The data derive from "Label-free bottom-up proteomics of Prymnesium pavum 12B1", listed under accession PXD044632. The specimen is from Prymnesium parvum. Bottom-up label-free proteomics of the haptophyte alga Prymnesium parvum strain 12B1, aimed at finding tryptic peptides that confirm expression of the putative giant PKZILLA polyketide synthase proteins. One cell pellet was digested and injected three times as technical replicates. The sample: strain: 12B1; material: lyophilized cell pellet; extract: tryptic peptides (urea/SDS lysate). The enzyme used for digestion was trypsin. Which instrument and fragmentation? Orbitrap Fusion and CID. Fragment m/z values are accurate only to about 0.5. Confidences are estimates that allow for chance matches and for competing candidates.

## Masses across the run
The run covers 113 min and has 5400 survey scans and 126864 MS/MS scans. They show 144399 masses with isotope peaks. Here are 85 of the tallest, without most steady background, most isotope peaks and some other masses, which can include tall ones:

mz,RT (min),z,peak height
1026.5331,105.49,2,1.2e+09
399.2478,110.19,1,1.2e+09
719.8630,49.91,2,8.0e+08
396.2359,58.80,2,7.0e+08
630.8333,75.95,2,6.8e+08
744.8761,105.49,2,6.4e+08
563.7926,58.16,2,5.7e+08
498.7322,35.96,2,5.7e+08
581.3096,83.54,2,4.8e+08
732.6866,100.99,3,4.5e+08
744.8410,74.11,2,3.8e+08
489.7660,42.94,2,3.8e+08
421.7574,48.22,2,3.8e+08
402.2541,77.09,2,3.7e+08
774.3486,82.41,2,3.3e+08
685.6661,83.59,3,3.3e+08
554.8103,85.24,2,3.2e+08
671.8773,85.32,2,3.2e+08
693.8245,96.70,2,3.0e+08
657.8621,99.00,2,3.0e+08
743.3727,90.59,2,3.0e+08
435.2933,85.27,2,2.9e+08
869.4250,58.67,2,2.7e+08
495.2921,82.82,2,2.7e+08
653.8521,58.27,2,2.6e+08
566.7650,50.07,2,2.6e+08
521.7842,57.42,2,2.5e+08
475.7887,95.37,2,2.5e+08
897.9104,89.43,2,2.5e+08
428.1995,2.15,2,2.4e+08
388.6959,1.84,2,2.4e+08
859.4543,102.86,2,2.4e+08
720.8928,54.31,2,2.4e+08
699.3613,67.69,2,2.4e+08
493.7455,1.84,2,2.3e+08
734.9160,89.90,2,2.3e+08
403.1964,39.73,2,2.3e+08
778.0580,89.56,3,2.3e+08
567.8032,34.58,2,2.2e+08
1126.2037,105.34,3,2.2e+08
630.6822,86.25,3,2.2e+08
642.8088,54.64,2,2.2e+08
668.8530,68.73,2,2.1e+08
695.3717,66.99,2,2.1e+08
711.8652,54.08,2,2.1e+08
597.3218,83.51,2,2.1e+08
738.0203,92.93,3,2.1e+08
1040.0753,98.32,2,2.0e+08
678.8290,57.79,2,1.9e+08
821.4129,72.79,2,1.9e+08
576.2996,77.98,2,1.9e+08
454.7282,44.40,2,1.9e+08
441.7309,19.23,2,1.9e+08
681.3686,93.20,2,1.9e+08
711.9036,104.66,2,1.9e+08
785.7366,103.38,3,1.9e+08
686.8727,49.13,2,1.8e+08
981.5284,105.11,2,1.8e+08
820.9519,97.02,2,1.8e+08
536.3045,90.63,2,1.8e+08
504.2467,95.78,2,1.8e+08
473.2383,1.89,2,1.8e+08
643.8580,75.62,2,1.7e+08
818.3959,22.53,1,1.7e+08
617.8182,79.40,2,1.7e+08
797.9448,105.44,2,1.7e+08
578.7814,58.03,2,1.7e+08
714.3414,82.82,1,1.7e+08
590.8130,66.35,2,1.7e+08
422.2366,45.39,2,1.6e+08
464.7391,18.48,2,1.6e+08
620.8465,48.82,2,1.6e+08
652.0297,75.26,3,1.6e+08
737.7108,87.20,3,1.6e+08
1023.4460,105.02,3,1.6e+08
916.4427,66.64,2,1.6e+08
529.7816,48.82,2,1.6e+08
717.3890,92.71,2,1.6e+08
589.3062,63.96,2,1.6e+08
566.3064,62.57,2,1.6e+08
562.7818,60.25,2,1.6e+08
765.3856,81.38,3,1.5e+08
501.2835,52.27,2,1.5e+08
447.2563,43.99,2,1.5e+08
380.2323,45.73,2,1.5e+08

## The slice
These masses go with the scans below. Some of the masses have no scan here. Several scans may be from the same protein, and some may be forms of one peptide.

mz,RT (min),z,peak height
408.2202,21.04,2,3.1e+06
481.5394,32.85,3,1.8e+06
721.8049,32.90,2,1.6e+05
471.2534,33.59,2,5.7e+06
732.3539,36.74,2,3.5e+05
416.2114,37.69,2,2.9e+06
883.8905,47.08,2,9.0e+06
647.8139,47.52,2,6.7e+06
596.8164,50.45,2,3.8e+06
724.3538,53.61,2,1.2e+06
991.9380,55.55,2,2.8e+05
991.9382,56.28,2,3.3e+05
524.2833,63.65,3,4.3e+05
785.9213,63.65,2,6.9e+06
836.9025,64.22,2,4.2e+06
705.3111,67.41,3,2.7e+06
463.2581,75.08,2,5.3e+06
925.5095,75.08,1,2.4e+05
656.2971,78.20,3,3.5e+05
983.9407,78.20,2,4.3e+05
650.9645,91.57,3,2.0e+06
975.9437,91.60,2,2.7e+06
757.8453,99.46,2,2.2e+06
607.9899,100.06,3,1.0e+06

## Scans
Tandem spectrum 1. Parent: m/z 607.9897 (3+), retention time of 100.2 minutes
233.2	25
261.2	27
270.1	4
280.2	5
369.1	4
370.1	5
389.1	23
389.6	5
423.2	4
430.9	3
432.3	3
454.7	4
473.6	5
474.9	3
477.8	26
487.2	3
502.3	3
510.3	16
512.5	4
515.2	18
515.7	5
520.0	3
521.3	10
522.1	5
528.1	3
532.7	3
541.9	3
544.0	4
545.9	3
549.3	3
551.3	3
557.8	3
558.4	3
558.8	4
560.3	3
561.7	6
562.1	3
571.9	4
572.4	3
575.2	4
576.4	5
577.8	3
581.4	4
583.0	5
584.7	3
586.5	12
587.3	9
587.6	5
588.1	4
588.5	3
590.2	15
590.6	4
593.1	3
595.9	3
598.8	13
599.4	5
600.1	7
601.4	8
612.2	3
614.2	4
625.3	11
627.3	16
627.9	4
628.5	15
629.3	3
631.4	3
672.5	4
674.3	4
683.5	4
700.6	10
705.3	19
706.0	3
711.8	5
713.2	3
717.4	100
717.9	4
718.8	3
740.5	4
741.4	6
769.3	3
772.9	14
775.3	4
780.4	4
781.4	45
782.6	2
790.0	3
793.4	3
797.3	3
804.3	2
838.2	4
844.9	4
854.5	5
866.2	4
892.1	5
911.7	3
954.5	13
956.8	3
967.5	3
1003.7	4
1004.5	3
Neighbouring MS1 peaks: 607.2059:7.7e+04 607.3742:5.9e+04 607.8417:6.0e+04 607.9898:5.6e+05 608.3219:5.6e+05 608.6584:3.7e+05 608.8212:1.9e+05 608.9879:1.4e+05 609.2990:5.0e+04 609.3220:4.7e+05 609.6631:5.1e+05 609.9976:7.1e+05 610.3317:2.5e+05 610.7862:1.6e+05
Peaks accounted for:
y4 625.3
y12^2+ 717.4
y13^2+ 781.4
y13^3+ 521.3
b2 261.2
b3 389.1
b6 700.6
b9-NH3 954.5
a2 233.2
y13-NH3^2+ or y13-H2O^2+ 772.9
First choice: FLQPLTVDGPEFFRR
Match confidence: confident, 99%
Runners-up: -
Protein: AP-2 complex subunit alpha (AB1Y20_018415, A0AB34JRK4)

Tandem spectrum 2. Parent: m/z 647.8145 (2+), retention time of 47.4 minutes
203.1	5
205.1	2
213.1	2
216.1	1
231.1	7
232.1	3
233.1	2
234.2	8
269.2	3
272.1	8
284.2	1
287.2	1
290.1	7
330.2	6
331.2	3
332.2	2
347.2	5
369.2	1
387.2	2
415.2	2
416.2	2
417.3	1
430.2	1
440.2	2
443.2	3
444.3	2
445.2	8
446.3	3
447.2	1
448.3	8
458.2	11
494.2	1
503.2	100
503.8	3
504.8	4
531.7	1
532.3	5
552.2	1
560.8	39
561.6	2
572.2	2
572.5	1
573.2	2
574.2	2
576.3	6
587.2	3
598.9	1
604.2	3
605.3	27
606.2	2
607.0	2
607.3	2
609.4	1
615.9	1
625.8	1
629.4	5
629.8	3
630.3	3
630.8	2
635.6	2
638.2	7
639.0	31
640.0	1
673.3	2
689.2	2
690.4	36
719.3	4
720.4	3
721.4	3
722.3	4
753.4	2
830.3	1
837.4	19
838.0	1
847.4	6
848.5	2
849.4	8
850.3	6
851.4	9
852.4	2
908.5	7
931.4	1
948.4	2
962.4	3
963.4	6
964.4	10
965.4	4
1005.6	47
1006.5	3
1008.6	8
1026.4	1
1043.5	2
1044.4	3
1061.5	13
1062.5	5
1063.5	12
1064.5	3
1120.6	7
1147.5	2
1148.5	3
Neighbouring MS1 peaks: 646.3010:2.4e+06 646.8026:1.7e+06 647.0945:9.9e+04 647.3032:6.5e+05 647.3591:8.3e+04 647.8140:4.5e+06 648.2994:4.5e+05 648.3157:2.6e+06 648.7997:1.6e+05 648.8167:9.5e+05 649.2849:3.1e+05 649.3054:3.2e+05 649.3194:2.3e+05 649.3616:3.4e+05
Peaks accounted for:
y2 234.2
y3 347.2
y4 448.3
y5 576.3
y6 690.4
y7 837.4
y8 908.5
y9 1005.6
y9^2+ 503.2
y10 1120.6
y10^2+ 560.8
b3 290.1
b5 458.2
b6 605.3
b7 719.3
b8 847.4
b9 948.4
b10 1061.5
b11 1148.5
y3-NH3 330.2
b3-H2O 272.1
b6-H2O 587.2
b10-NH3 1044.4
prec-H2O^2+ 639.0
b6 isotope 606.2
b8 isotope 848.5
y9 isotope 1006.5
b10 isotope 1062.5
First choice: SSDPAFNQTLSK
Match confidence: confident, 99%
Runners-up: -
Protein: AP-2 complex subunit alpha (AB1Y20_018415, A0AB34JRK4)

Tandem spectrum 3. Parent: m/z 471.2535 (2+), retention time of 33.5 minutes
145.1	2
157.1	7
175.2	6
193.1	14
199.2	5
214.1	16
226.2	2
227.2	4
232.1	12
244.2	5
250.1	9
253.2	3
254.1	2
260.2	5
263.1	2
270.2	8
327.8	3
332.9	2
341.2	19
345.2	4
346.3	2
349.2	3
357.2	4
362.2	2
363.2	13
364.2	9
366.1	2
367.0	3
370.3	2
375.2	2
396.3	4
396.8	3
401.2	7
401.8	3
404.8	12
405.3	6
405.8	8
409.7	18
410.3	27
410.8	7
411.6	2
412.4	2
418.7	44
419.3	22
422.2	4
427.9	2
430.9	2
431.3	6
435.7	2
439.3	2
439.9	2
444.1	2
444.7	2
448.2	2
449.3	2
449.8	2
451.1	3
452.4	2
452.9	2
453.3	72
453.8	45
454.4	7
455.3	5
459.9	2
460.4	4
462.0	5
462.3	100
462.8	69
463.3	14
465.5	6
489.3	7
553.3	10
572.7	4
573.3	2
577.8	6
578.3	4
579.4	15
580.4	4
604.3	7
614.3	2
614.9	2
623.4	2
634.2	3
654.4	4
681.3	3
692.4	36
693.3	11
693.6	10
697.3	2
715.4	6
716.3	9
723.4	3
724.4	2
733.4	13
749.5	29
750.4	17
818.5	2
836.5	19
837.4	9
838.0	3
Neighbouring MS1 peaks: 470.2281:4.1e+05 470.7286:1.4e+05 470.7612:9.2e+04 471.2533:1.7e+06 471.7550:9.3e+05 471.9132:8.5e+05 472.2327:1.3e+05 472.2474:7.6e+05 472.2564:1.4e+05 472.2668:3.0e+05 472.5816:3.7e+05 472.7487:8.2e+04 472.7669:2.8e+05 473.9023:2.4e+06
Peaks accounted for:
y2 193.1
y3 250.1
y4 363.2
y6 578.3
y7 715.4
b2 227.2
b5 579.4
b6 692.4
b7 749.5
b8 836.5
b8^2+ 418.7
y2-H2O 175.2
y3-H2O 232.1
y4-H2O 345.2
a2 199.2
prec-H2O^2+ 462.3
b5 isotope 580.4
b6 isotope 693.3
b7 isotope 750.4
b8 isotope 837.4
First choice: LLHSQLGSS
Match confidence: confident, 99%
Runners-up: -
Protein: AP-2 complex subunit alpha (AB1Y20_018415, A0AB34JRK4)

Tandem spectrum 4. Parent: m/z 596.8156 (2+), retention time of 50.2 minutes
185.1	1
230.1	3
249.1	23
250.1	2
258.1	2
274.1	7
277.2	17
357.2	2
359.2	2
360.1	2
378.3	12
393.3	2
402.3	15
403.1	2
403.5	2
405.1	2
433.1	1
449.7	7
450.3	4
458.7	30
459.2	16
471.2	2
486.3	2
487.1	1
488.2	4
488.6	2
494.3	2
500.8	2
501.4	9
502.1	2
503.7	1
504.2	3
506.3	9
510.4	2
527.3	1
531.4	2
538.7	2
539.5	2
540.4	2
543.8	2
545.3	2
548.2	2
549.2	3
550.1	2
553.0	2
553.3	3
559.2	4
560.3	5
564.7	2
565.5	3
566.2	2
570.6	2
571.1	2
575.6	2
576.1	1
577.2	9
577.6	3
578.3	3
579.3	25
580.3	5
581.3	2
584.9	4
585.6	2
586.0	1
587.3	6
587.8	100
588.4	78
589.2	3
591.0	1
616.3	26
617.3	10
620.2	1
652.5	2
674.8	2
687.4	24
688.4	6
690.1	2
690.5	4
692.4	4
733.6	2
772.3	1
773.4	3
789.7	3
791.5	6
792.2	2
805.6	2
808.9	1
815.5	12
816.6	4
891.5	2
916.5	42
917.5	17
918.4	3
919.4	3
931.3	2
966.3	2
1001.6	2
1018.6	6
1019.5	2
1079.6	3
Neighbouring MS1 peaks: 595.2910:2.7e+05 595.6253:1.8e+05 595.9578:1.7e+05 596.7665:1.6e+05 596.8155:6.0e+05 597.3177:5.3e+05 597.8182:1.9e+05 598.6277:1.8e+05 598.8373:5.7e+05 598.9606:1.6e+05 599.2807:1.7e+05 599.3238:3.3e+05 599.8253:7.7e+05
Peaks accounted for:
y2 274.1
y3 402.3
y4 501.4
y5 616.3
y6 687.4
y7 815.5
y8 916.5
y8^2+ 458.7
y9 1079.6
y9^2+ 540.4
b2 277.2
b3 378.3
b4 506.3
b5 577.2
b6 692.4
b7 791.5
b8 919.4
b9 1018.6
b4-H2O 488.2
b5-NH3 560.3
b7-H2O 773.4
b9-NH3 1001.6
a2 249.1
a8 891.5
prec-H2O^2+ 587.8
y3 isotope 403.1
y5 isotope 617.3
y6 isotope 688.4
y7 isotope 816.6
y8 isotope 917.5
b9 isotope 1019.5
First choice: LYTQADVQVR
Match confidence: confident, 99%
Runners-up: -
Protein: AP-2 complex subunit alpha (AB1Y20_018415, A0AB34JRK4)

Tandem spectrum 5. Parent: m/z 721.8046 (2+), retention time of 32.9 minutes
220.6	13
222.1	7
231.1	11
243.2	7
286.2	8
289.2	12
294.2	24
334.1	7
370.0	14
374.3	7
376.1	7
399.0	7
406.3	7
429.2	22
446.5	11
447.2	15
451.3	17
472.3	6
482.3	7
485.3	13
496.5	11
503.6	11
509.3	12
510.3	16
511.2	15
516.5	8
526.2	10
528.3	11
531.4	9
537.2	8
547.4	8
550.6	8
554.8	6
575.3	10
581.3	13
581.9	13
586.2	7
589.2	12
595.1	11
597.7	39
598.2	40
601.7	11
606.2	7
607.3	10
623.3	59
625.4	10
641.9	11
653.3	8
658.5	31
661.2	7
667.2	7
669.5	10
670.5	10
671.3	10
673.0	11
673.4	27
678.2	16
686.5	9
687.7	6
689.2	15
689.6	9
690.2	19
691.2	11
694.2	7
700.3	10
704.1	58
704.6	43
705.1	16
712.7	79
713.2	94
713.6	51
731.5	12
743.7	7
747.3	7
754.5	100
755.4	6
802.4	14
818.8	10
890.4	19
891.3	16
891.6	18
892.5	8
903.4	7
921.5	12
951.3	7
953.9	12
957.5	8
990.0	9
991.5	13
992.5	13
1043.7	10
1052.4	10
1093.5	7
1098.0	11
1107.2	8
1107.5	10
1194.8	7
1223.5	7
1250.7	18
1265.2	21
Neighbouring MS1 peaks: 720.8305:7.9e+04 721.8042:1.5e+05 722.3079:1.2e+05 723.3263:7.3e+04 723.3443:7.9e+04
Peaks accounted for:
y2 289.2
y4 509.3
y5 623.3
y6 754.5
y7^2+ 446.5
y9 1107.5
y10^2+ 598.2
b4 451.3
b6 689.2
b9 991.5
y5-NH3 606.2
b2-H2O 231.1
b7-H2O 802.4
a6 661.2
prec-H2O^2+ 713.2
y6 isotope 755.4
First choice: FTSDTHMNGYNR
Match confidence: confident, 99%
Runners-up: -
Protein: AP-2 complex subunit alpha (AB1Y20_018415, A0AB34JRK4)

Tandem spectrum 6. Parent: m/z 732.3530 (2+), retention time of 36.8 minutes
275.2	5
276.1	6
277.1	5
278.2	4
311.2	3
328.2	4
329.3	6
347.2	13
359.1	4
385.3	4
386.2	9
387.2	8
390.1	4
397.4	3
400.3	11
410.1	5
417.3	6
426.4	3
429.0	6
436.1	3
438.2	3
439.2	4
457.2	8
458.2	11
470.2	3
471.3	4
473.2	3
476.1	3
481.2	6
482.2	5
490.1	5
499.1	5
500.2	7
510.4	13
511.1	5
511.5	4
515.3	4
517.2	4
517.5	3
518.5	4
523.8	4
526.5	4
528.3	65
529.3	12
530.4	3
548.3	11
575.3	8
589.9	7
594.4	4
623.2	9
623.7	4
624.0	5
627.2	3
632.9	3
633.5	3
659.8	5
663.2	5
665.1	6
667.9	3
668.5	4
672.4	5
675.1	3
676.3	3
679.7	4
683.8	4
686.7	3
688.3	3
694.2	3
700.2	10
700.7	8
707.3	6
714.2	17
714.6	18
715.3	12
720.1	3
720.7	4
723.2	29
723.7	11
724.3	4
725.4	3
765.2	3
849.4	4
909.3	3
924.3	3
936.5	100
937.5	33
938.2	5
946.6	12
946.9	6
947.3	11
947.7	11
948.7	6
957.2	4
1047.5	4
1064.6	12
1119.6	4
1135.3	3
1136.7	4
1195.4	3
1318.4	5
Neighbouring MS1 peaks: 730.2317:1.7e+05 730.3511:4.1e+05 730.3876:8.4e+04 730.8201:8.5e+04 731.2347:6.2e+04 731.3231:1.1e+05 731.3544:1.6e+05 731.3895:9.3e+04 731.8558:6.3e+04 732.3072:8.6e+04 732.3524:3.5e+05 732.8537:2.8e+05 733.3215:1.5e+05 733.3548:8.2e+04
Peaks accounted for:
y3 347.2
y5 623.2
y8 936.5
y9 1064.6
b4 400.3
b5 528.3
y4-H2O 458.2
b3-H2O 311.2
b5-H2O 510.4
b5 isotope 529.3
y8 isotope 937.5
First choice: LSQAQPDTM[Oxidation]ESLK
Match confidence: confident, 99%
Runners-up: -
Protein: AP-2 complex subunit alpha (AB1Y20_018415, A0AB34JRK4)

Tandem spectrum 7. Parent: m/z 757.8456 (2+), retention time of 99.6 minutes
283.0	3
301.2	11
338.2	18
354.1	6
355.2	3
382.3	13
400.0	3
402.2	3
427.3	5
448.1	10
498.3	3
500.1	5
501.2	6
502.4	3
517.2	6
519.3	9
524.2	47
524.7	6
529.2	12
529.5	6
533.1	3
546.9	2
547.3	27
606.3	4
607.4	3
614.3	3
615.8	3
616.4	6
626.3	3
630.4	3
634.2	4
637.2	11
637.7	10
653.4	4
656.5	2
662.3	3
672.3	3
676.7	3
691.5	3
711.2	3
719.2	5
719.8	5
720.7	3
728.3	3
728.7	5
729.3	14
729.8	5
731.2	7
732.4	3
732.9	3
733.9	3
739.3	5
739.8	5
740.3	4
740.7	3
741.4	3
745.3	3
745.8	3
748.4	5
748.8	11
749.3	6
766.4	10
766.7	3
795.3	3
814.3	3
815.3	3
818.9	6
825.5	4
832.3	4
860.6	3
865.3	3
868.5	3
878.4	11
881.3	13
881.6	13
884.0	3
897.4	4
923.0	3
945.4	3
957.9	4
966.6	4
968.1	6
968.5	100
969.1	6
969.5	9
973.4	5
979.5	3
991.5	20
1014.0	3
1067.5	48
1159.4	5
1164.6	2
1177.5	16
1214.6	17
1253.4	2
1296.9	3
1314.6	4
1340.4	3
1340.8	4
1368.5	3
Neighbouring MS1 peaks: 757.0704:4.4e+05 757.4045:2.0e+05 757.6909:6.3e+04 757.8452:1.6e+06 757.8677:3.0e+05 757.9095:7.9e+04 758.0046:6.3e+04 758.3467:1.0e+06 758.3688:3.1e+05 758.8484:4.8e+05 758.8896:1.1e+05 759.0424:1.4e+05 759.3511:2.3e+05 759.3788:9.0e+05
Peaks accounted for:
y2 338.2
y3 524.2
y4 637.2
y5 766.4
y6 881.3
y7 968.5
y8 1067.5
y9 1214.6
y12^2+ 729.3
b4 301.2
b5 448.1
b6 547.3
b7 634.2
b9 878.4
b10 991.5
b11 1177.5
y5-H2O 748.4
y11-H2O 1368.5
b4-H2O 283.0
b6-H2O 529.2
b10-H2O 973.4
a6 519.3
prec-H2O^2+ 748.8
First choice: GAGDFVSDEIWYR
Match confidence: confident, 99%
Runners-up: -
Protein: AP-2 complex subunit alpha (AB1Y20_018415, A0AB34JRK4)

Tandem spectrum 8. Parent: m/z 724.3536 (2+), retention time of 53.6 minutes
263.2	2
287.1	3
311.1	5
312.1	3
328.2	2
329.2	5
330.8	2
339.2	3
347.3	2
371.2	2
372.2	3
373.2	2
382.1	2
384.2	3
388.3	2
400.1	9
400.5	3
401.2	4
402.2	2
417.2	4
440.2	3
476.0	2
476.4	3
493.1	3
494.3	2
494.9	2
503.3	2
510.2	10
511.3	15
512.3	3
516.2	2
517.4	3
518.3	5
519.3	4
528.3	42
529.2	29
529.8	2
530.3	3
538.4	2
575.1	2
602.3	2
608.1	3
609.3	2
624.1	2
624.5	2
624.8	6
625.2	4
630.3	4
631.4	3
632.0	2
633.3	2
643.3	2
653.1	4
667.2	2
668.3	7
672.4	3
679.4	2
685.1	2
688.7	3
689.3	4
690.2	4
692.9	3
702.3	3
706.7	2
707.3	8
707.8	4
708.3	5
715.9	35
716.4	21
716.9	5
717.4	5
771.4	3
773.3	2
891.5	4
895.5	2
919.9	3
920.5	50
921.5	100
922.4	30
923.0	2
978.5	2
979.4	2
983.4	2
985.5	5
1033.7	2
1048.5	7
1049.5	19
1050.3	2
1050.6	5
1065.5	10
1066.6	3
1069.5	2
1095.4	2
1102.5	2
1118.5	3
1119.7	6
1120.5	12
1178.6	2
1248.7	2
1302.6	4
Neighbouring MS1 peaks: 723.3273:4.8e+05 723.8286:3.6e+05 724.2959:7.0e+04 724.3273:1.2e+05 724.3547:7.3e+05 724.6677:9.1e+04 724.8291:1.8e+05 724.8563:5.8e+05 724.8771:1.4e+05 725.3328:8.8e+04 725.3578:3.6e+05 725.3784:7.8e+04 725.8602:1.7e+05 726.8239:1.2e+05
Relative to scan 6, the neutral mass is about 16.00 Da lighter. Shared peaks include scan 6's b4, b5 and y3. Moved by the same mass: that scan's y8 to 920.5, y9 to 1048.5.
Peaks accounted for:
y3 347.3
y4 476.4
y8 920.5
y9 1048.5
b3 329.2
b4 400.1
b5 528.3
b6 625.2
y10-NH3 1102.5
b3-H2O 311.1
b5-H2O 510.2
b5-NH3 511.3
a4 372.2
b5-NH3 isotope 512.3
First choice: LSQAQPDTMESLK
Match confidence: confident, 99%
Runners-up: -
Protein: AP-2 complex subunit alpha (AB1Y20_018415, A0AB34JRK4)

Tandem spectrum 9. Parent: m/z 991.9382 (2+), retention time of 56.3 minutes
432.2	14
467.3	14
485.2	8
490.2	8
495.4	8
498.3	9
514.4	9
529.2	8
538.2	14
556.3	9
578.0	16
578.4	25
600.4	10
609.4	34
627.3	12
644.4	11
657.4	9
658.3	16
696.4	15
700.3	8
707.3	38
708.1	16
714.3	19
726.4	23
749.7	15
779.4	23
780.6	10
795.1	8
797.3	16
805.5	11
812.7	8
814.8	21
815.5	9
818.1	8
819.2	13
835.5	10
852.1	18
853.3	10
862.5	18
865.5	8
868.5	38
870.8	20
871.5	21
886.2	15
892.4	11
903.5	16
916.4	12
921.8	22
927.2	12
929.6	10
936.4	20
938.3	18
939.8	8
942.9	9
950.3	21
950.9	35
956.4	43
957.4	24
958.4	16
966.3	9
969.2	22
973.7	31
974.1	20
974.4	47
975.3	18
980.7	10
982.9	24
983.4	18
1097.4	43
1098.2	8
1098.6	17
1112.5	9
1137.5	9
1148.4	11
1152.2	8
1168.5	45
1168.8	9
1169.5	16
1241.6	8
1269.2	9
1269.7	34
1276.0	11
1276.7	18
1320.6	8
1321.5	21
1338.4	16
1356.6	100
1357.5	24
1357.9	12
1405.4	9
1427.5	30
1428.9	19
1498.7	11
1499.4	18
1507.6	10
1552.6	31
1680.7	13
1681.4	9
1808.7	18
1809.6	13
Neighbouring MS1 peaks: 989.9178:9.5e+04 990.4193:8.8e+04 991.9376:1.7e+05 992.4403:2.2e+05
Peaks accounted for:
y4 578.4
y5 707.3
y6 835.5
y7 950.3
y8 1097.4
y9 1168.5
y10 1269.7
y11 1356.6
y12 1427.5
y13 1498.7
b4 485.2
b5 556.3
b6 627.3
b7 714.3
b8 815.5
b11 1148.4
b12 1276.7
b13 1405.4
b14 1552.6
b15 1680.7
b16 1808.7
y6-NH3 818.1
b4-H2O 467.3
b5-H2O 538.2
b6-H2O 609.4
b7-H2O 696.4
b9-H2O 868.5
prec-H2O^2+ 982.9
y5 isotope 708.1
y11 isotope 1357.5
b16 isotope 1809.6
First choice: EILEAASTAM[Oxidation]DQEM[Oxidation]QQR
Match confidence: confident, 99%
Runners-up: -
Protein: AP-2 complex subunit alpha (AB1Y20_018415, A0AB34JRK4)

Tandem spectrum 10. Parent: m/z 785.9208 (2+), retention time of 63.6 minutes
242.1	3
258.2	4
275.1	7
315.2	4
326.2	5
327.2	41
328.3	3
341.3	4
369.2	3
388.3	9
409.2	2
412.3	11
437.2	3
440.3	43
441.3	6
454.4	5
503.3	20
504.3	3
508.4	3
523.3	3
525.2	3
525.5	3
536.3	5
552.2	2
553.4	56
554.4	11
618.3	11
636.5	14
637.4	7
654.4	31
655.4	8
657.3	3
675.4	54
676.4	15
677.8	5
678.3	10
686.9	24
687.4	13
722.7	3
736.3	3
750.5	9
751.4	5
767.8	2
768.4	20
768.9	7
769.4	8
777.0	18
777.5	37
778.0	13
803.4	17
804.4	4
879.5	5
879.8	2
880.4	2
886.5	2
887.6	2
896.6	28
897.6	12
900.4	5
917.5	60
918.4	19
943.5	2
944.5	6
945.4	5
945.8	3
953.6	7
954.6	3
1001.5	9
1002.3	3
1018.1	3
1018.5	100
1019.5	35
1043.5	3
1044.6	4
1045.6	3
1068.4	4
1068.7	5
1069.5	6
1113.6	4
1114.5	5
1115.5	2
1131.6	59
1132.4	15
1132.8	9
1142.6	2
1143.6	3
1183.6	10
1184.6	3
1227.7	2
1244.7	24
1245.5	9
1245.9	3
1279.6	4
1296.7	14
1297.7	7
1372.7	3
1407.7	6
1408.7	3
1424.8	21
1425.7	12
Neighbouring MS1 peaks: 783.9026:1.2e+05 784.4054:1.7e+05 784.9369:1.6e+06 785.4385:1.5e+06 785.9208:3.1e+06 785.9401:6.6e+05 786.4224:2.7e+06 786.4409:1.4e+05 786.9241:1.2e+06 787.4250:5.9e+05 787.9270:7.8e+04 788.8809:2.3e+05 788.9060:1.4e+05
Peaks accounted for:
y2 275.1
y3 388.3
y4 503.3
y5 618.3
y6 675.4
y7 803.4
y8 917.5
y9 1018.5
y10 1131.6
y11 1244.7
y12 1372.7
y12^2+ 686.9
b3 327.2
b4 440.3
b5 553.4
b6 654.4
b7 768.4
b8 896.6
b9 953.6
b11 1183.6
b12 1296.7
b13 1424.8
y2-NH3 258.2
y6-H2O 657.3
y8-NH3 900.4
y9-NH3 1001.5
y10-H2O 1113.6
y10-NH3 1114.5
y11-NH3 1227.7
b5-NH3 536.3
b6-H2O 636.5
b7-H2O 750.5
b8-NH3 879.5
b12-NH3 1279.6
b13-NH3 1407.7
a4 412.3
a5 525.5
prec-H2O^2+ 777.0
b4 isotope 441.3
y4 isotope 504.3
b5 isotope 554.4
b6 isotope 655.4
y6 isotope 676.4
y7 isotope 804.4
b8 isotope 897.6
y8 isotope 918.4
b9 isotope 954.6
y9 isotope 1019.5
y10-NH3 isotope 1115.5
y10 isotope 1132.4
b11 isotope 1184.6
y11 isotope 1245.5
b12 isotope 1297.7
b13-NH3 isotope 1408.7
b13 isotope 1425.7
First choice: VVQIITNQGDDLQK
Match confidence: confident, 99%
Runners-up: -
Protein: AP-2 complex subunit alpha (AB1Y20_018415, A0AB34JRK4)

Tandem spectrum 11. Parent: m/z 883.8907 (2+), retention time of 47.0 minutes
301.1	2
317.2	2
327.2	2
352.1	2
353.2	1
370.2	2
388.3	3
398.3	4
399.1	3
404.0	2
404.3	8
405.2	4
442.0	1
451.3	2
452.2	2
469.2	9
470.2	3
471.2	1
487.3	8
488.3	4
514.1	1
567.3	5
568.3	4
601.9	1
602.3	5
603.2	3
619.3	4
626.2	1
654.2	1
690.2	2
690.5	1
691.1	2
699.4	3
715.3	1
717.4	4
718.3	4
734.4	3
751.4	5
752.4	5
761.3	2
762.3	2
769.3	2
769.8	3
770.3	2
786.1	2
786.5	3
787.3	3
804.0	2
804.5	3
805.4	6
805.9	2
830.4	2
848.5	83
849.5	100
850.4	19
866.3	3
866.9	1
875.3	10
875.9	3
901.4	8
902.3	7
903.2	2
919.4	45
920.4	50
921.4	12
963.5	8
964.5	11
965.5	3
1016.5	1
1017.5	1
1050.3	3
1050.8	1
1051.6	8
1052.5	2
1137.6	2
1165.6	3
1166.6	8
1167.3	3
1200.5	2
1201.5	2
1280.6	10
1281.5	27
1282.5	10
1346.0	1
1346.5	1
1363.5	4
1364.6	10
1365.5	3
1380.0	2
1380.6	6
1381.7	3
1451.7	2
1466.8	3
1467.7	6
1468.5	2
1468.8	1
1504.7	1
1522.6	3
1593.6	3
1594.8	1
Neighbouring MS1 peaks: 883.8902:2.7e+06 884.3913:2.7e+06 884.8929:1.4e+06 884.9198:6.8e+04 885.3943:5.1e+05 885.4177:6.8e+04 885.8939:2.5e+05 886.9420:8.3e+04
Peaks accounted for:
y3 317.2
y4 404.3
y5 567.3
y7 751.4
y8 848.5
y9 963.5
y11 1165.6
y12 1280.6
y14 1466.8
b4 301.1
b5 388.3
b6 487.3
b7 602.3
b8 717.4
b9 804.5
b10 919.4
b11 1016.5
b13 1200.5
b14 1363.5
y7-NH3 734.4
y8-H2O 830.4
b6-H2O 469.2
b8-H2O 699.4
b9-H2O 786.5
b10-H2O 901.4
b6 isotope 488.3
First choice: SAAASVDDSDPPSYSAAR
Match confidence: confident, 99%
Runners-up: -
Protein: AP-2 complex subunit alpha (AB1Y20_018415, A0AB34JRK4)

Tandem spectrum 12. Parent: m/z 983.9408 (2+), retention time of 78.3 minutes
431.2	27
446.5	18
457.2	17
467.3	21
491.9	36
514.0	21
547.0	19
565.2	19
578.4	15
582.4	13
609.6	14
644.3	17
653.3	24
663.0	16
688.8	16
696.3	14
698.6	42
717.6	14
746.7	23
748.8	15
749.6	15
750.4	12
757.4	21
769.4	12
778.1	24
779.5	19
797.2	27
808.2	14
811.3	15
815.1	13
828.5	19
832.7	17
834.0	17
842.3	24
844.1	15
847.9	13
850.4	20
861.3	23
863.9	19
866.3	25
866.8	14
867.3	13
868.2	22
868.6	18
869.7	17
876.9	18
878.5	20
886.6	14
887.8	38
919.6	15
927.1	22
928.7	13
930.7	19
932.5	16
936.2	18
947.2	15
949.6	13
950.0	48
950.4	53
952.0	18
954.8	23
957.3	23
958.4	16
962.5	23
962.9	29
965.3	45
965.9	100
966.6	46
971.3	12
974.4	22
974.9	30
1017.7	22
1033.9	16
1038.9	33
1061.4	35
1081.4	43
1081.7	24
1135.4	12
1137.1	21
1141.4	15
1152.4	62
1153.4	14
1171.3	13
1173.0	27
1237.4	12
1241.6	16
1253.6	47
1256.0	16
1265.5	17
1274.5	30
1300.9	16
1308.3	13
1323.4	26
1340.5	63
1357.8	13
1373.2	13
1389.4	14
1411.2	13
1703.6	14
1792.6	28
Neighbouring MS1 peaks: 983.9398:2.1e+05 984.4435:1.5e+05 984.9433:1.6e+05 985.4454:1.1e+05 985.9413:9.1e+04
Against scan 9, this peptide measures about 15.99 Da lighter. The peaks in common include that scan's y7. Shifted by that mass: scan 9's b16 to 1792.6, y8 to 1081.4, y9 to 1152.4, y10 to 1253.6, y11 to 1340.5.
Peaks accounted for:
y3 431.2
y7 950.4
y8 1081.4
y9 1152.4
y10 1253.6
y11 1340.5
y16^2+ 919.6
b16 1792.6
y9-NH3 1135.4
y11-NH3 1323.4
b7-H2O 696.3
a4 457.2
prec-H2O^2+ 974.9
y9 isotope 1153.4
First choice: EILEAASTAMDQEM[Oxidation]QQR
Match confidence: confident, 99%
Runners-up: -
Protein: AP-2 complex subunit alpha (AB1Y20_018415, A0AB34JRK4)

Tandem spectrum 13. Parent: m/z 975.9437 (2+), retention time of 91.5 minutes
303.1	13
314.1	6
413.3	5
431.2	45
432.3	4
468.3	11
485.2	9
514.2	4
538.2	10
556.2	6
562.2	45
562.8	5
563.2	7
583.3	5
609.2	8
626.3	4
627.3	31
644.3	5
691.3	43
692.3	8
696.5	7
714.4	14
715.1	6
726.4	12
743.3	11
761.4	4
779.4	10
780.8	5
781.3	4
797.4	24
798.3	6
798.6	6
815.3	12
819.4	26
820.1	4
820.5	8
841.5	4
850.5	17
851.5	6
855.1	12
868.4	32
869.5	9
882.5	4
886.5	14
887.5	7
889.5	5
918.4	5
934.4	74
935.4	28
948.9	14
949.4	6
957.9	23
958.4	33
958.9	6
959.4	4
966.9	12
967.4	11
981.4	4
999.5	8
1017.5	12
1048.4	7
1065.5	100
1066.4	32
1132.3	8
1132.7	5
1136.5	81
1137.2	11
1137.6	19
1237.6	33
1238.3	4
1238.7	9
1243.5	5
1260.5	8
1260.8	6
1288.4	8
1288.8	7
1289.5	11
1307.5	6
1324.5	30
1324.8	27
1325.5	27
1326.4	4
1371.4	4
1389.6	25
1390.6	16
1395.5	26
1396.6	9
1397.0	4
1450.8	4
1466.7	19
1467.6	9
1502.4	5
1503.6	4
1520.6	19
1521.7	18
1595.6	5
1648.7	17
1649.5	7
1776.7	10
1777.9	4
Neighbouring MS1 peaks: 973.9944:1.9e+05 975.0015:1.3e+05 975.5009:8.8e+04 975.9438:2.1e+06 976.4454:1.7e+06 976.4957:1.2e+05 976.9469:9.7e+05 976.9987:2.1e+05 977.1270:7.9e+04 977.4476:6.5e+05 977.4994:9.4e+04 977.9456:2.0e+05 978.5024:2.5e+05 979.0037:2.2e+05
Against scan 12, this peptide measures about 15.99 Da lighter. The peaks in common include scan 12's y3. Moved by the same mass: that scan's b16 to 1776.7, y7 to 934.4, y8 to 1065.5, y9 to 1136.5, y10 to 1237.6.
Peaks accounted for:
y2 303.1
y3 431.2
y4 562.2
y5 691.3
y6 819.4
y7 934.4
y8 1065.5
y9 1136.5
y10 1237.6
y11 1324.5
y12 1395.5
y13 1466.7
y14 1595.6
y15^2+ 855.1
b4 485.2
b5 556.2
b6 627.3
b7 714.4
b8 815.3
b9 886.5
b10 1017.5
b12 1260.5
b13 1389.6
b14 1520.6
b15 1648.7
b16 1776.7
y3-H2O 413.3
y8-NH3 1048.4
y11-NH3 1307.5
b4-NH3 468.3
b5-H2O 538.2
b6-H2O 609.2
b7-H2O 696.5
b8-H2O 797.4
b9-H2O 868.4
b10-H2O 999.5
b12-NH3 1243.5
prec-H2O^2+ 966.9
y3 isotope 432.3
y5 isotope 692.3
b9-H2O isotope 869.5
b9 isotope 887.5
y7 isotope 935.4
y8 isotope 1066.4
b13 isotope 1390.6
y12 isotope 1396.6
y13 isotope 1467.6
b14 isotope 1521.7
b15 isotope 1649.5
b16 isotope 1777.9
First choice: EILEAASTAMDQEMQQR
Match confidence: confident, 99%
Runners-up: -
Protein: AP-2 complex subunit alpha (AB1Y20_018415, A0AB34JRK4)

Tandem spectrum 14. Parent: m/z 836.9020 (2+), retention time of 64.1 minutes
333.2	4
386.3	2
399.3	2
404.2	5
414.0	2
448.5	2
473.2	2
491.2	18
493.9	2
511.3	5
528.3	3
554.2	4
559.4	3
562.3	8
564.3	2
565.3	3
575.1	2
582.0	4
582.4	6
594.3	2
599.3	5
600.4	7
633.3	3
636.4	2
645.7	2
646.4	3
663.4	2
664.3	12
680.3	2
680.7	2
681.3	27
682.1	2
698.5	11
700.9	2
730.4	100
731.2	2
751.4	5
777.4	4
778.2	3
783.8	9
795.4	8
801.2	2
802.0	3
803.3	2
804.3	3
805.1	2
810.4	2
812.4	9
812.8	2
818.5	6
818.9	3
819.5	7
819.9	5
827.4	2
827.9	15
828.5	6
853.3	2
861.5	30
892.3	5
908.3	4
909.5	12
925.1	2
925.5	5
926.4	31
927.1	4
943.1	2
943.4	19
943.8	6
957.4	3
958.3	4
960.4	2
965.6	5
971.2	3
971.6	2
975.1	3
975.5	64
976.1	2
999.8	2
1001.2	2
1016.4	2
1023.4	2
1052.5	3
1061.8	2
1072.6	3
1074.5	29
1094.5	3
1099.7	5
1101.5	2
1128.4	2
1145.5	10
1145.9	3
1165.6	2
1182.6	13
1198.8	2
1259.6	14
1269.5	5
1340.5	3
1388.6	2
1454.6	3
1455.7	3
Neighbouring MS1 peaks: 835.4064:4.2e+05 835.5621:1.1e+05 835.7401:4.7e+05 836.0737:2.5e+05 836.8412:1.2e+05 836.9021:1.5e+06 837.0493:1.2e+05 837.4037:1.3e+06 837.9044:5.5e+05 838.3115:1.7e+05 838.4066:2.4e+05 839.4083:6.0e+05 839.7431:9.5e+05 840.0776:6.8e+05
Peaks accounted for:
y3 333.2
y4 404.2
y5 491.2
y6 562.3
y7 633.3
y8 730.4
y9 861.5
y10 975.5
y11 1074.5
y12 1145.5
y13 1259.6
y14 1388.6
y15^2+ 751.4
b5 528.3
b6 599.3
b7 698.5
b8 812.4
b9 943.4
b12 1182.6
y5-H2O 473.2
y10-H2O 957.4
b5-NH3 511.3
b6-NH3 582.4
b7-H2O 680.3
b7-NH3 681.3
b8-NH3 795.4
b9-H2O 925.5
b9-NH3 926.4
b10-NH3 1023.4
b11-NH3 1094.5
b12-NH3 1165.6
prec-H2O^2+ 827.9
b7-NH3 isotope 682.1
First choice: GNLENAVNMPAASAGTR
Match confidence: confident, 99%
Runners-up: -
Protein: AP-2 complex subunit alpha (AB1Y20_018415, A0AB34JRK4)

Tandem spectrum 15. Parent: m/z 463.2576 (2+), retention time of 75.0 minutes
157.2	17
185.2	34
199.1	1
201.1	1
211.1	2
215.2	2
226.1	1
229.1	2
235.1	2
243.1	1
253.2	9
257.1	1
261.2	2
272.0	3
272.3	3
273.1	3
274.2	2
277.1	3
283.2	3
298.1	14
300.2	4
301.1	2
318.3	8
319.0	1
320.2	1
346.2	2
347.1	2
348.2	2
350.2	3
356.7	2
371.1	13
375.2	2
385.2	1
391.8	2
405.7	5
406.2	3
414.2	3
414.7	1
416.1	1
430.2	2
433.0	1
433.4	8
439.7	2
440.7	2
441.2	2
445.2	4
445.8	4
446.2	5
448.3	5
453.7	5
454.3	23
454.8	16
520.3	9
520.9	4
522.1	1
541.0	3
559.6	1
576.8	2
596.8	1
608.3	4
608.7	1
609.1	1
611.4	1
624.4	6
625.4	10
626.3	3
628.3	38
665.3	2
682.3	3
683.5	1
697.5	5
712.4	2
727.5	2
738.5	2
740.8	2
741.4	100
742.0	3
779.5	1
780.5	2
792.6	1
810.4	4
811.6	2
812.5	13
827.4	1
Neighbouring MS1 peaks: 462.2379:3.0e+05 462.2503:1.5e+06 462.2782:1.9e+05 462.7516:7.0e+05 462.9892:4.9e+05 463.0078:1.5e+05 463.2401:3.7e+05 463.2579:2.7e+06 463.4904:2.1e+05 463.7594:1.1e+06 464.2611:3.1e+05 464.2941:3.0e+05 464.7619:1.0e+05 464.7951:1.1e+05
Peaks accounted for:
y2 261.2
y3 318.3
y5 628.3
y6 741.4
y6^2+ 371.1
y7 812.5
b2 185.2
b3 298.1
b5 608.3
y3-H2O 300.2
y4-NH3 448.3
a2 157.2
a4 433.4
prec-H2O^2+ 454.3
First choice: LALYFGNK
Match confidence: confident, 99%
Runners-up: -
Protein: AP-2 complex subunit alpha (AB1Y20_018415, A0AB34JRK4)

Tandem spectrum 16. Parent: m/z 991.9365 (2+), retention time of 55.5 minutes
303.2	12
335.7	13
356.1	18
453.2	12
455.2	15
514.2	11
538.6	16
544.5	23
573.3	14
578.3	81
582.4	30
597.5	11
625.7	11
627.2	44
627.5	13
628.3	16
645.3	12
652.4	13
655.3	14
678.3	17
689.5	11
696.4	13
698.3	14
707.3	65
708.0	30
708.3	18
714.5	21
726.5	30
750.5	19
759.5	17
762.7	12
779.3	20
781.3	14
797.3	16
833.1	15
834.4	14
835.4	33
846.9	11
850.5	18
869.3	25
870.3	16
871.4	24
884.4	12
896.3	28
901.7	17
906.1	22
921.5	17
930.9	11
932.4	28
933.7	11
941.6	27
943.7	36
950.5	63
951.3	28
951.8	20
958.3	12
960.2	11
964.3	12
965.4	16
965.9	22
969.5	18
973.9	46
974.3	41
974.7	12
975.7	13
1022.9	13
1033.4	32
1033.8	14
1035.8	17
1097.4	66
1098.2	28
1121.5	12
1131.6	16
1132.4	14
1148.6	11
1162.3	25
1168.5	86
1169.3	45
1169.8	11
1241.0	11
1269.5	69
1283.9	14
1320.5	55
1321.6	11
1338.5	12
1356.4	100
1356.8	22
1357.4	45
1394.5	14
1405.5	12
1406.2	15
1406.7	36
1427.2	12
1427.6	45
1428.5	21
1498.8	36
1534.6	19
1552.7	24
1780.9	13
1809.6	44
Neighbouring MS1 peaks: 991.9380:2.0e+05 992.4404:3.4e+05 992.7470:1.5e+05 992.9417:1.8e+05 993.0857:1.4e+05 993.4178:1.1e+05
The same precursor as scan 9. Recurring here: that scan's y6, y7, y8, y9, y10, y11, y12 and y13.
Peaks accounted for:
y2 303.2
y4 578.3
y5 707.3
y6 835.4
y7 950.5
y8 1097.4
y9 1168.5
y10 1269.5
y11 1356.4
y12 1427.6
y13 1498.8
b3 356.1
b6 627.2
b10 1033.4
b11 1148.6
b13 1405.5
b14 1552.7
y7-H2O 932.4
y11-H2O 1338.5
b7-H2O 696.4
b8-H2O 797.3
b14-H2O 1534.6
b7 or y12^2+ 714.5
y7 isotope 951.3
y8 isotope 1098.2
y12 isotope 1428.5
First choice: EILEAASTAM[Oxidation]DQEM[Oxidation]QQR
Match confidence: confident, 99%
Runners-up: -
Protein: AP-2 complex subunit alpha (AB1Y20_018415, A0AB34JRK4)

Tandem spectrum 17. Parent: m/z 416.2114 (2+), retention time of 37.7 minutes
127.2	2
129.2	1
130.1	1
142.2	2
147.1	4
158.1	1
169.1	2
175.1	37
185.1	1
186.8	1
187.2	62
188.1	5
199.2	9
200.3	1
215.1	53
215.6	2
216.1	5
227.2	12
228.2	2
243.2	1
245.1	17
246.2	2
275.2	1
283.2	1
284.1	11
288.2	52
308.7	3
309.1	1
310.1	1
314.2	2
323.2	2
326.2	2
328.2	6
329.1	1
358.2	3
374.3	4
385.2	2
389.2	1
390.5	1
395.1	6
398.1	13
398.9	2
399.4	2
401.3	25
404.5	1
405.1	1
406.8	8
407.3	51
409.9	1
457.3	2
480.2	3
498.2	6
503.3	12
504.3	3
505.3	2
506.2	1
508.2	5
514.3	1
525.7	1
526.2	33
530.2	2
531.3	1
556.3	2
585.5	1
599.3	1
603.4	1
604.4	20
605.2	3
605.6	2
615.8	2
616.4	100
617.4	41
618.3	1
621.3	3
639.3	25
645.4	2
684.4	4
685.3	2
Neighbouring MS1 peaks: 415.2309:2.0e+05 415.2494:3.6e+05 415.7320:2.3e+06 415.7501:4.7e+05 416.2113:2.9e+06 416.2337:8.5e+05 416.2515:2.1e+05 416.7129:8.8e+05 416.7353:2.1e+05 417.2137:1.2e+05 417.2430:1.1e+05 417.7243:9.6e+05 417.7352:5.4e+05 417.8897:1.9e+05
Peaks accounted for:
y1 175.1
y2 288.2
y3 401.3
y5 645.4
y5^2+ 323.2
b2 187.2
y6-H2O 684.4
b2-H2O 169.1
b3-H2O 284.1
b5-H2O 526.2
b6-H2O 639.3
prec-H2O^2+ 407.3
y6-H2O isotope 685.3
First choice: EGDELLR
Match confidence: fairly confident, 95%
Runners-up: -
Protein: AP-2 complex subunit alpha (AB1Y20_018415, A0AB34JRK4)

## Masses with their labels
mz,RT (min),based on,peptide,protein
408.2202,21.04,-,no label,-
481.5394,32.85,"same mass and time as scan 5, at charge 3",FTSDTHMNGYNR,AP-2 complex subunit alpha (A0AB34JRK4)
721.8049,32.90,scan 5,FTSDTHMNGYNR,AP-2 complex subunit alpha (A0AB34JRK4)
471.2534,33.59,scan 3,LLHSQLGSS,AP-2 complex subunit alpha (A0AB34JRK4)
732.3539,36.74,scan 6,LSQAQPDTM[Oxidation]ESLK,AP-2 complex subunit alpha (A0AB34JRK4)
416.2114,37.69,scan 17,EGDELLR,AP-2 complex subunit alpha (A0AB34JRK4)
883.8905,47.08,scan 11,SAAASVDDSDPPSYSAAR,AP-2 complex subunit alpha (A0AB34JRK4)
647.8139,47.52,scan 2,SSDPAFNQTLSK,AP-2 complex subunit alpha (A0AB34JRK4)
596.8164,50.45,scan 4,LYTQADVQVR,AP-2 complex subunit alpha (A0AB34JRK4)
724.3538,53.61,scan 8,LSQAQPDTMESLK,AP-2 complex subunit alpha (A0AB34JRK4)
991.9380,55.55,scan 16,EILEAASTAM[Oxidation]DQEM[Oxidation]QQR,AP-2 complex subunit alpha (A0AB34JRK4)
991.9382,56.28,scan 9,EILEAASTAM[Oxidation]DQEM[Oxidation]QQR,AP-2 complex subunit alpha (A0AB34JRK4)
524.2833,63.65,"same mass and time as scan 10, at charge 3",VVQIITNQGDDLQK,AP-2 complex subunit alpha (A0AB34JRK4)
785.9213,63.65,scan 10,VVQIITNQGDDLQK,AP-2 complex subunit alpha (A0AB34JRK4)
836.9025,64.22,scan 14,GNLENAVNMPAASAGTR,AP-2 complex subunit alpha (A0AB34JRK4)
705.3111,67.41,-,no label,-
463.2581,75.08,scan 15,LALYFGNK,AP-2 complex subunit alpha (A0AB34JRK4)
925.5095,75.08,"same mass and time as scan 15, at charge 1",LALYFGNK,AP-2 complex subunit alpha (A0AB34JRK4)
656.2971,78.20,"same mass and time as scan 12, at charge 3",EILEAASTAMDQEM[Oxidation]QQR,AP-2 complex subunit alpha (A0AB34JRK4)
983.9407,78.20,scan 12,EILEAASTAMDQEM[Oxidation]QQR,AP-2 complex subunit alpha (A0AB34JRK4)
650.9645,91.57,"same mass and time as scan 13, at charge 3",EILEAASTAMDQEMQQR,AP-2 complex subunit alpha (A0AB34JRK4)
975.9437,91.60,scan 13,EILEAASTAMDQEMQQR,AP-2 complex subunit alpha (A0AB34JRK4)
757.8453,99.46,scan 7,GAGDFVSDEIWYR,AP-2 complex subunit alpha (A0AB34JRK4)
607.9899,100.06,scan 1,FLQPLTVDGPEFFRR,AP-2 complex subunit alpha (A0AB34JRK4)

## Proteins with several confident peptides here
- Scans 1, 2, 3, 4, 5, 6, 7, 8, 9, 10, 11, 12, 13, 14, 15, 16 and 17: 13 peptides of AP-2 complex subunit alpha (AB1Y20_018415, A0AB34JRK4). These scans cover residues 37-48, 97-103, 346-358, 442-468, 521-530, 553-569, 607-641, 782-789, 866-880 and 967-987 of its 987 residues.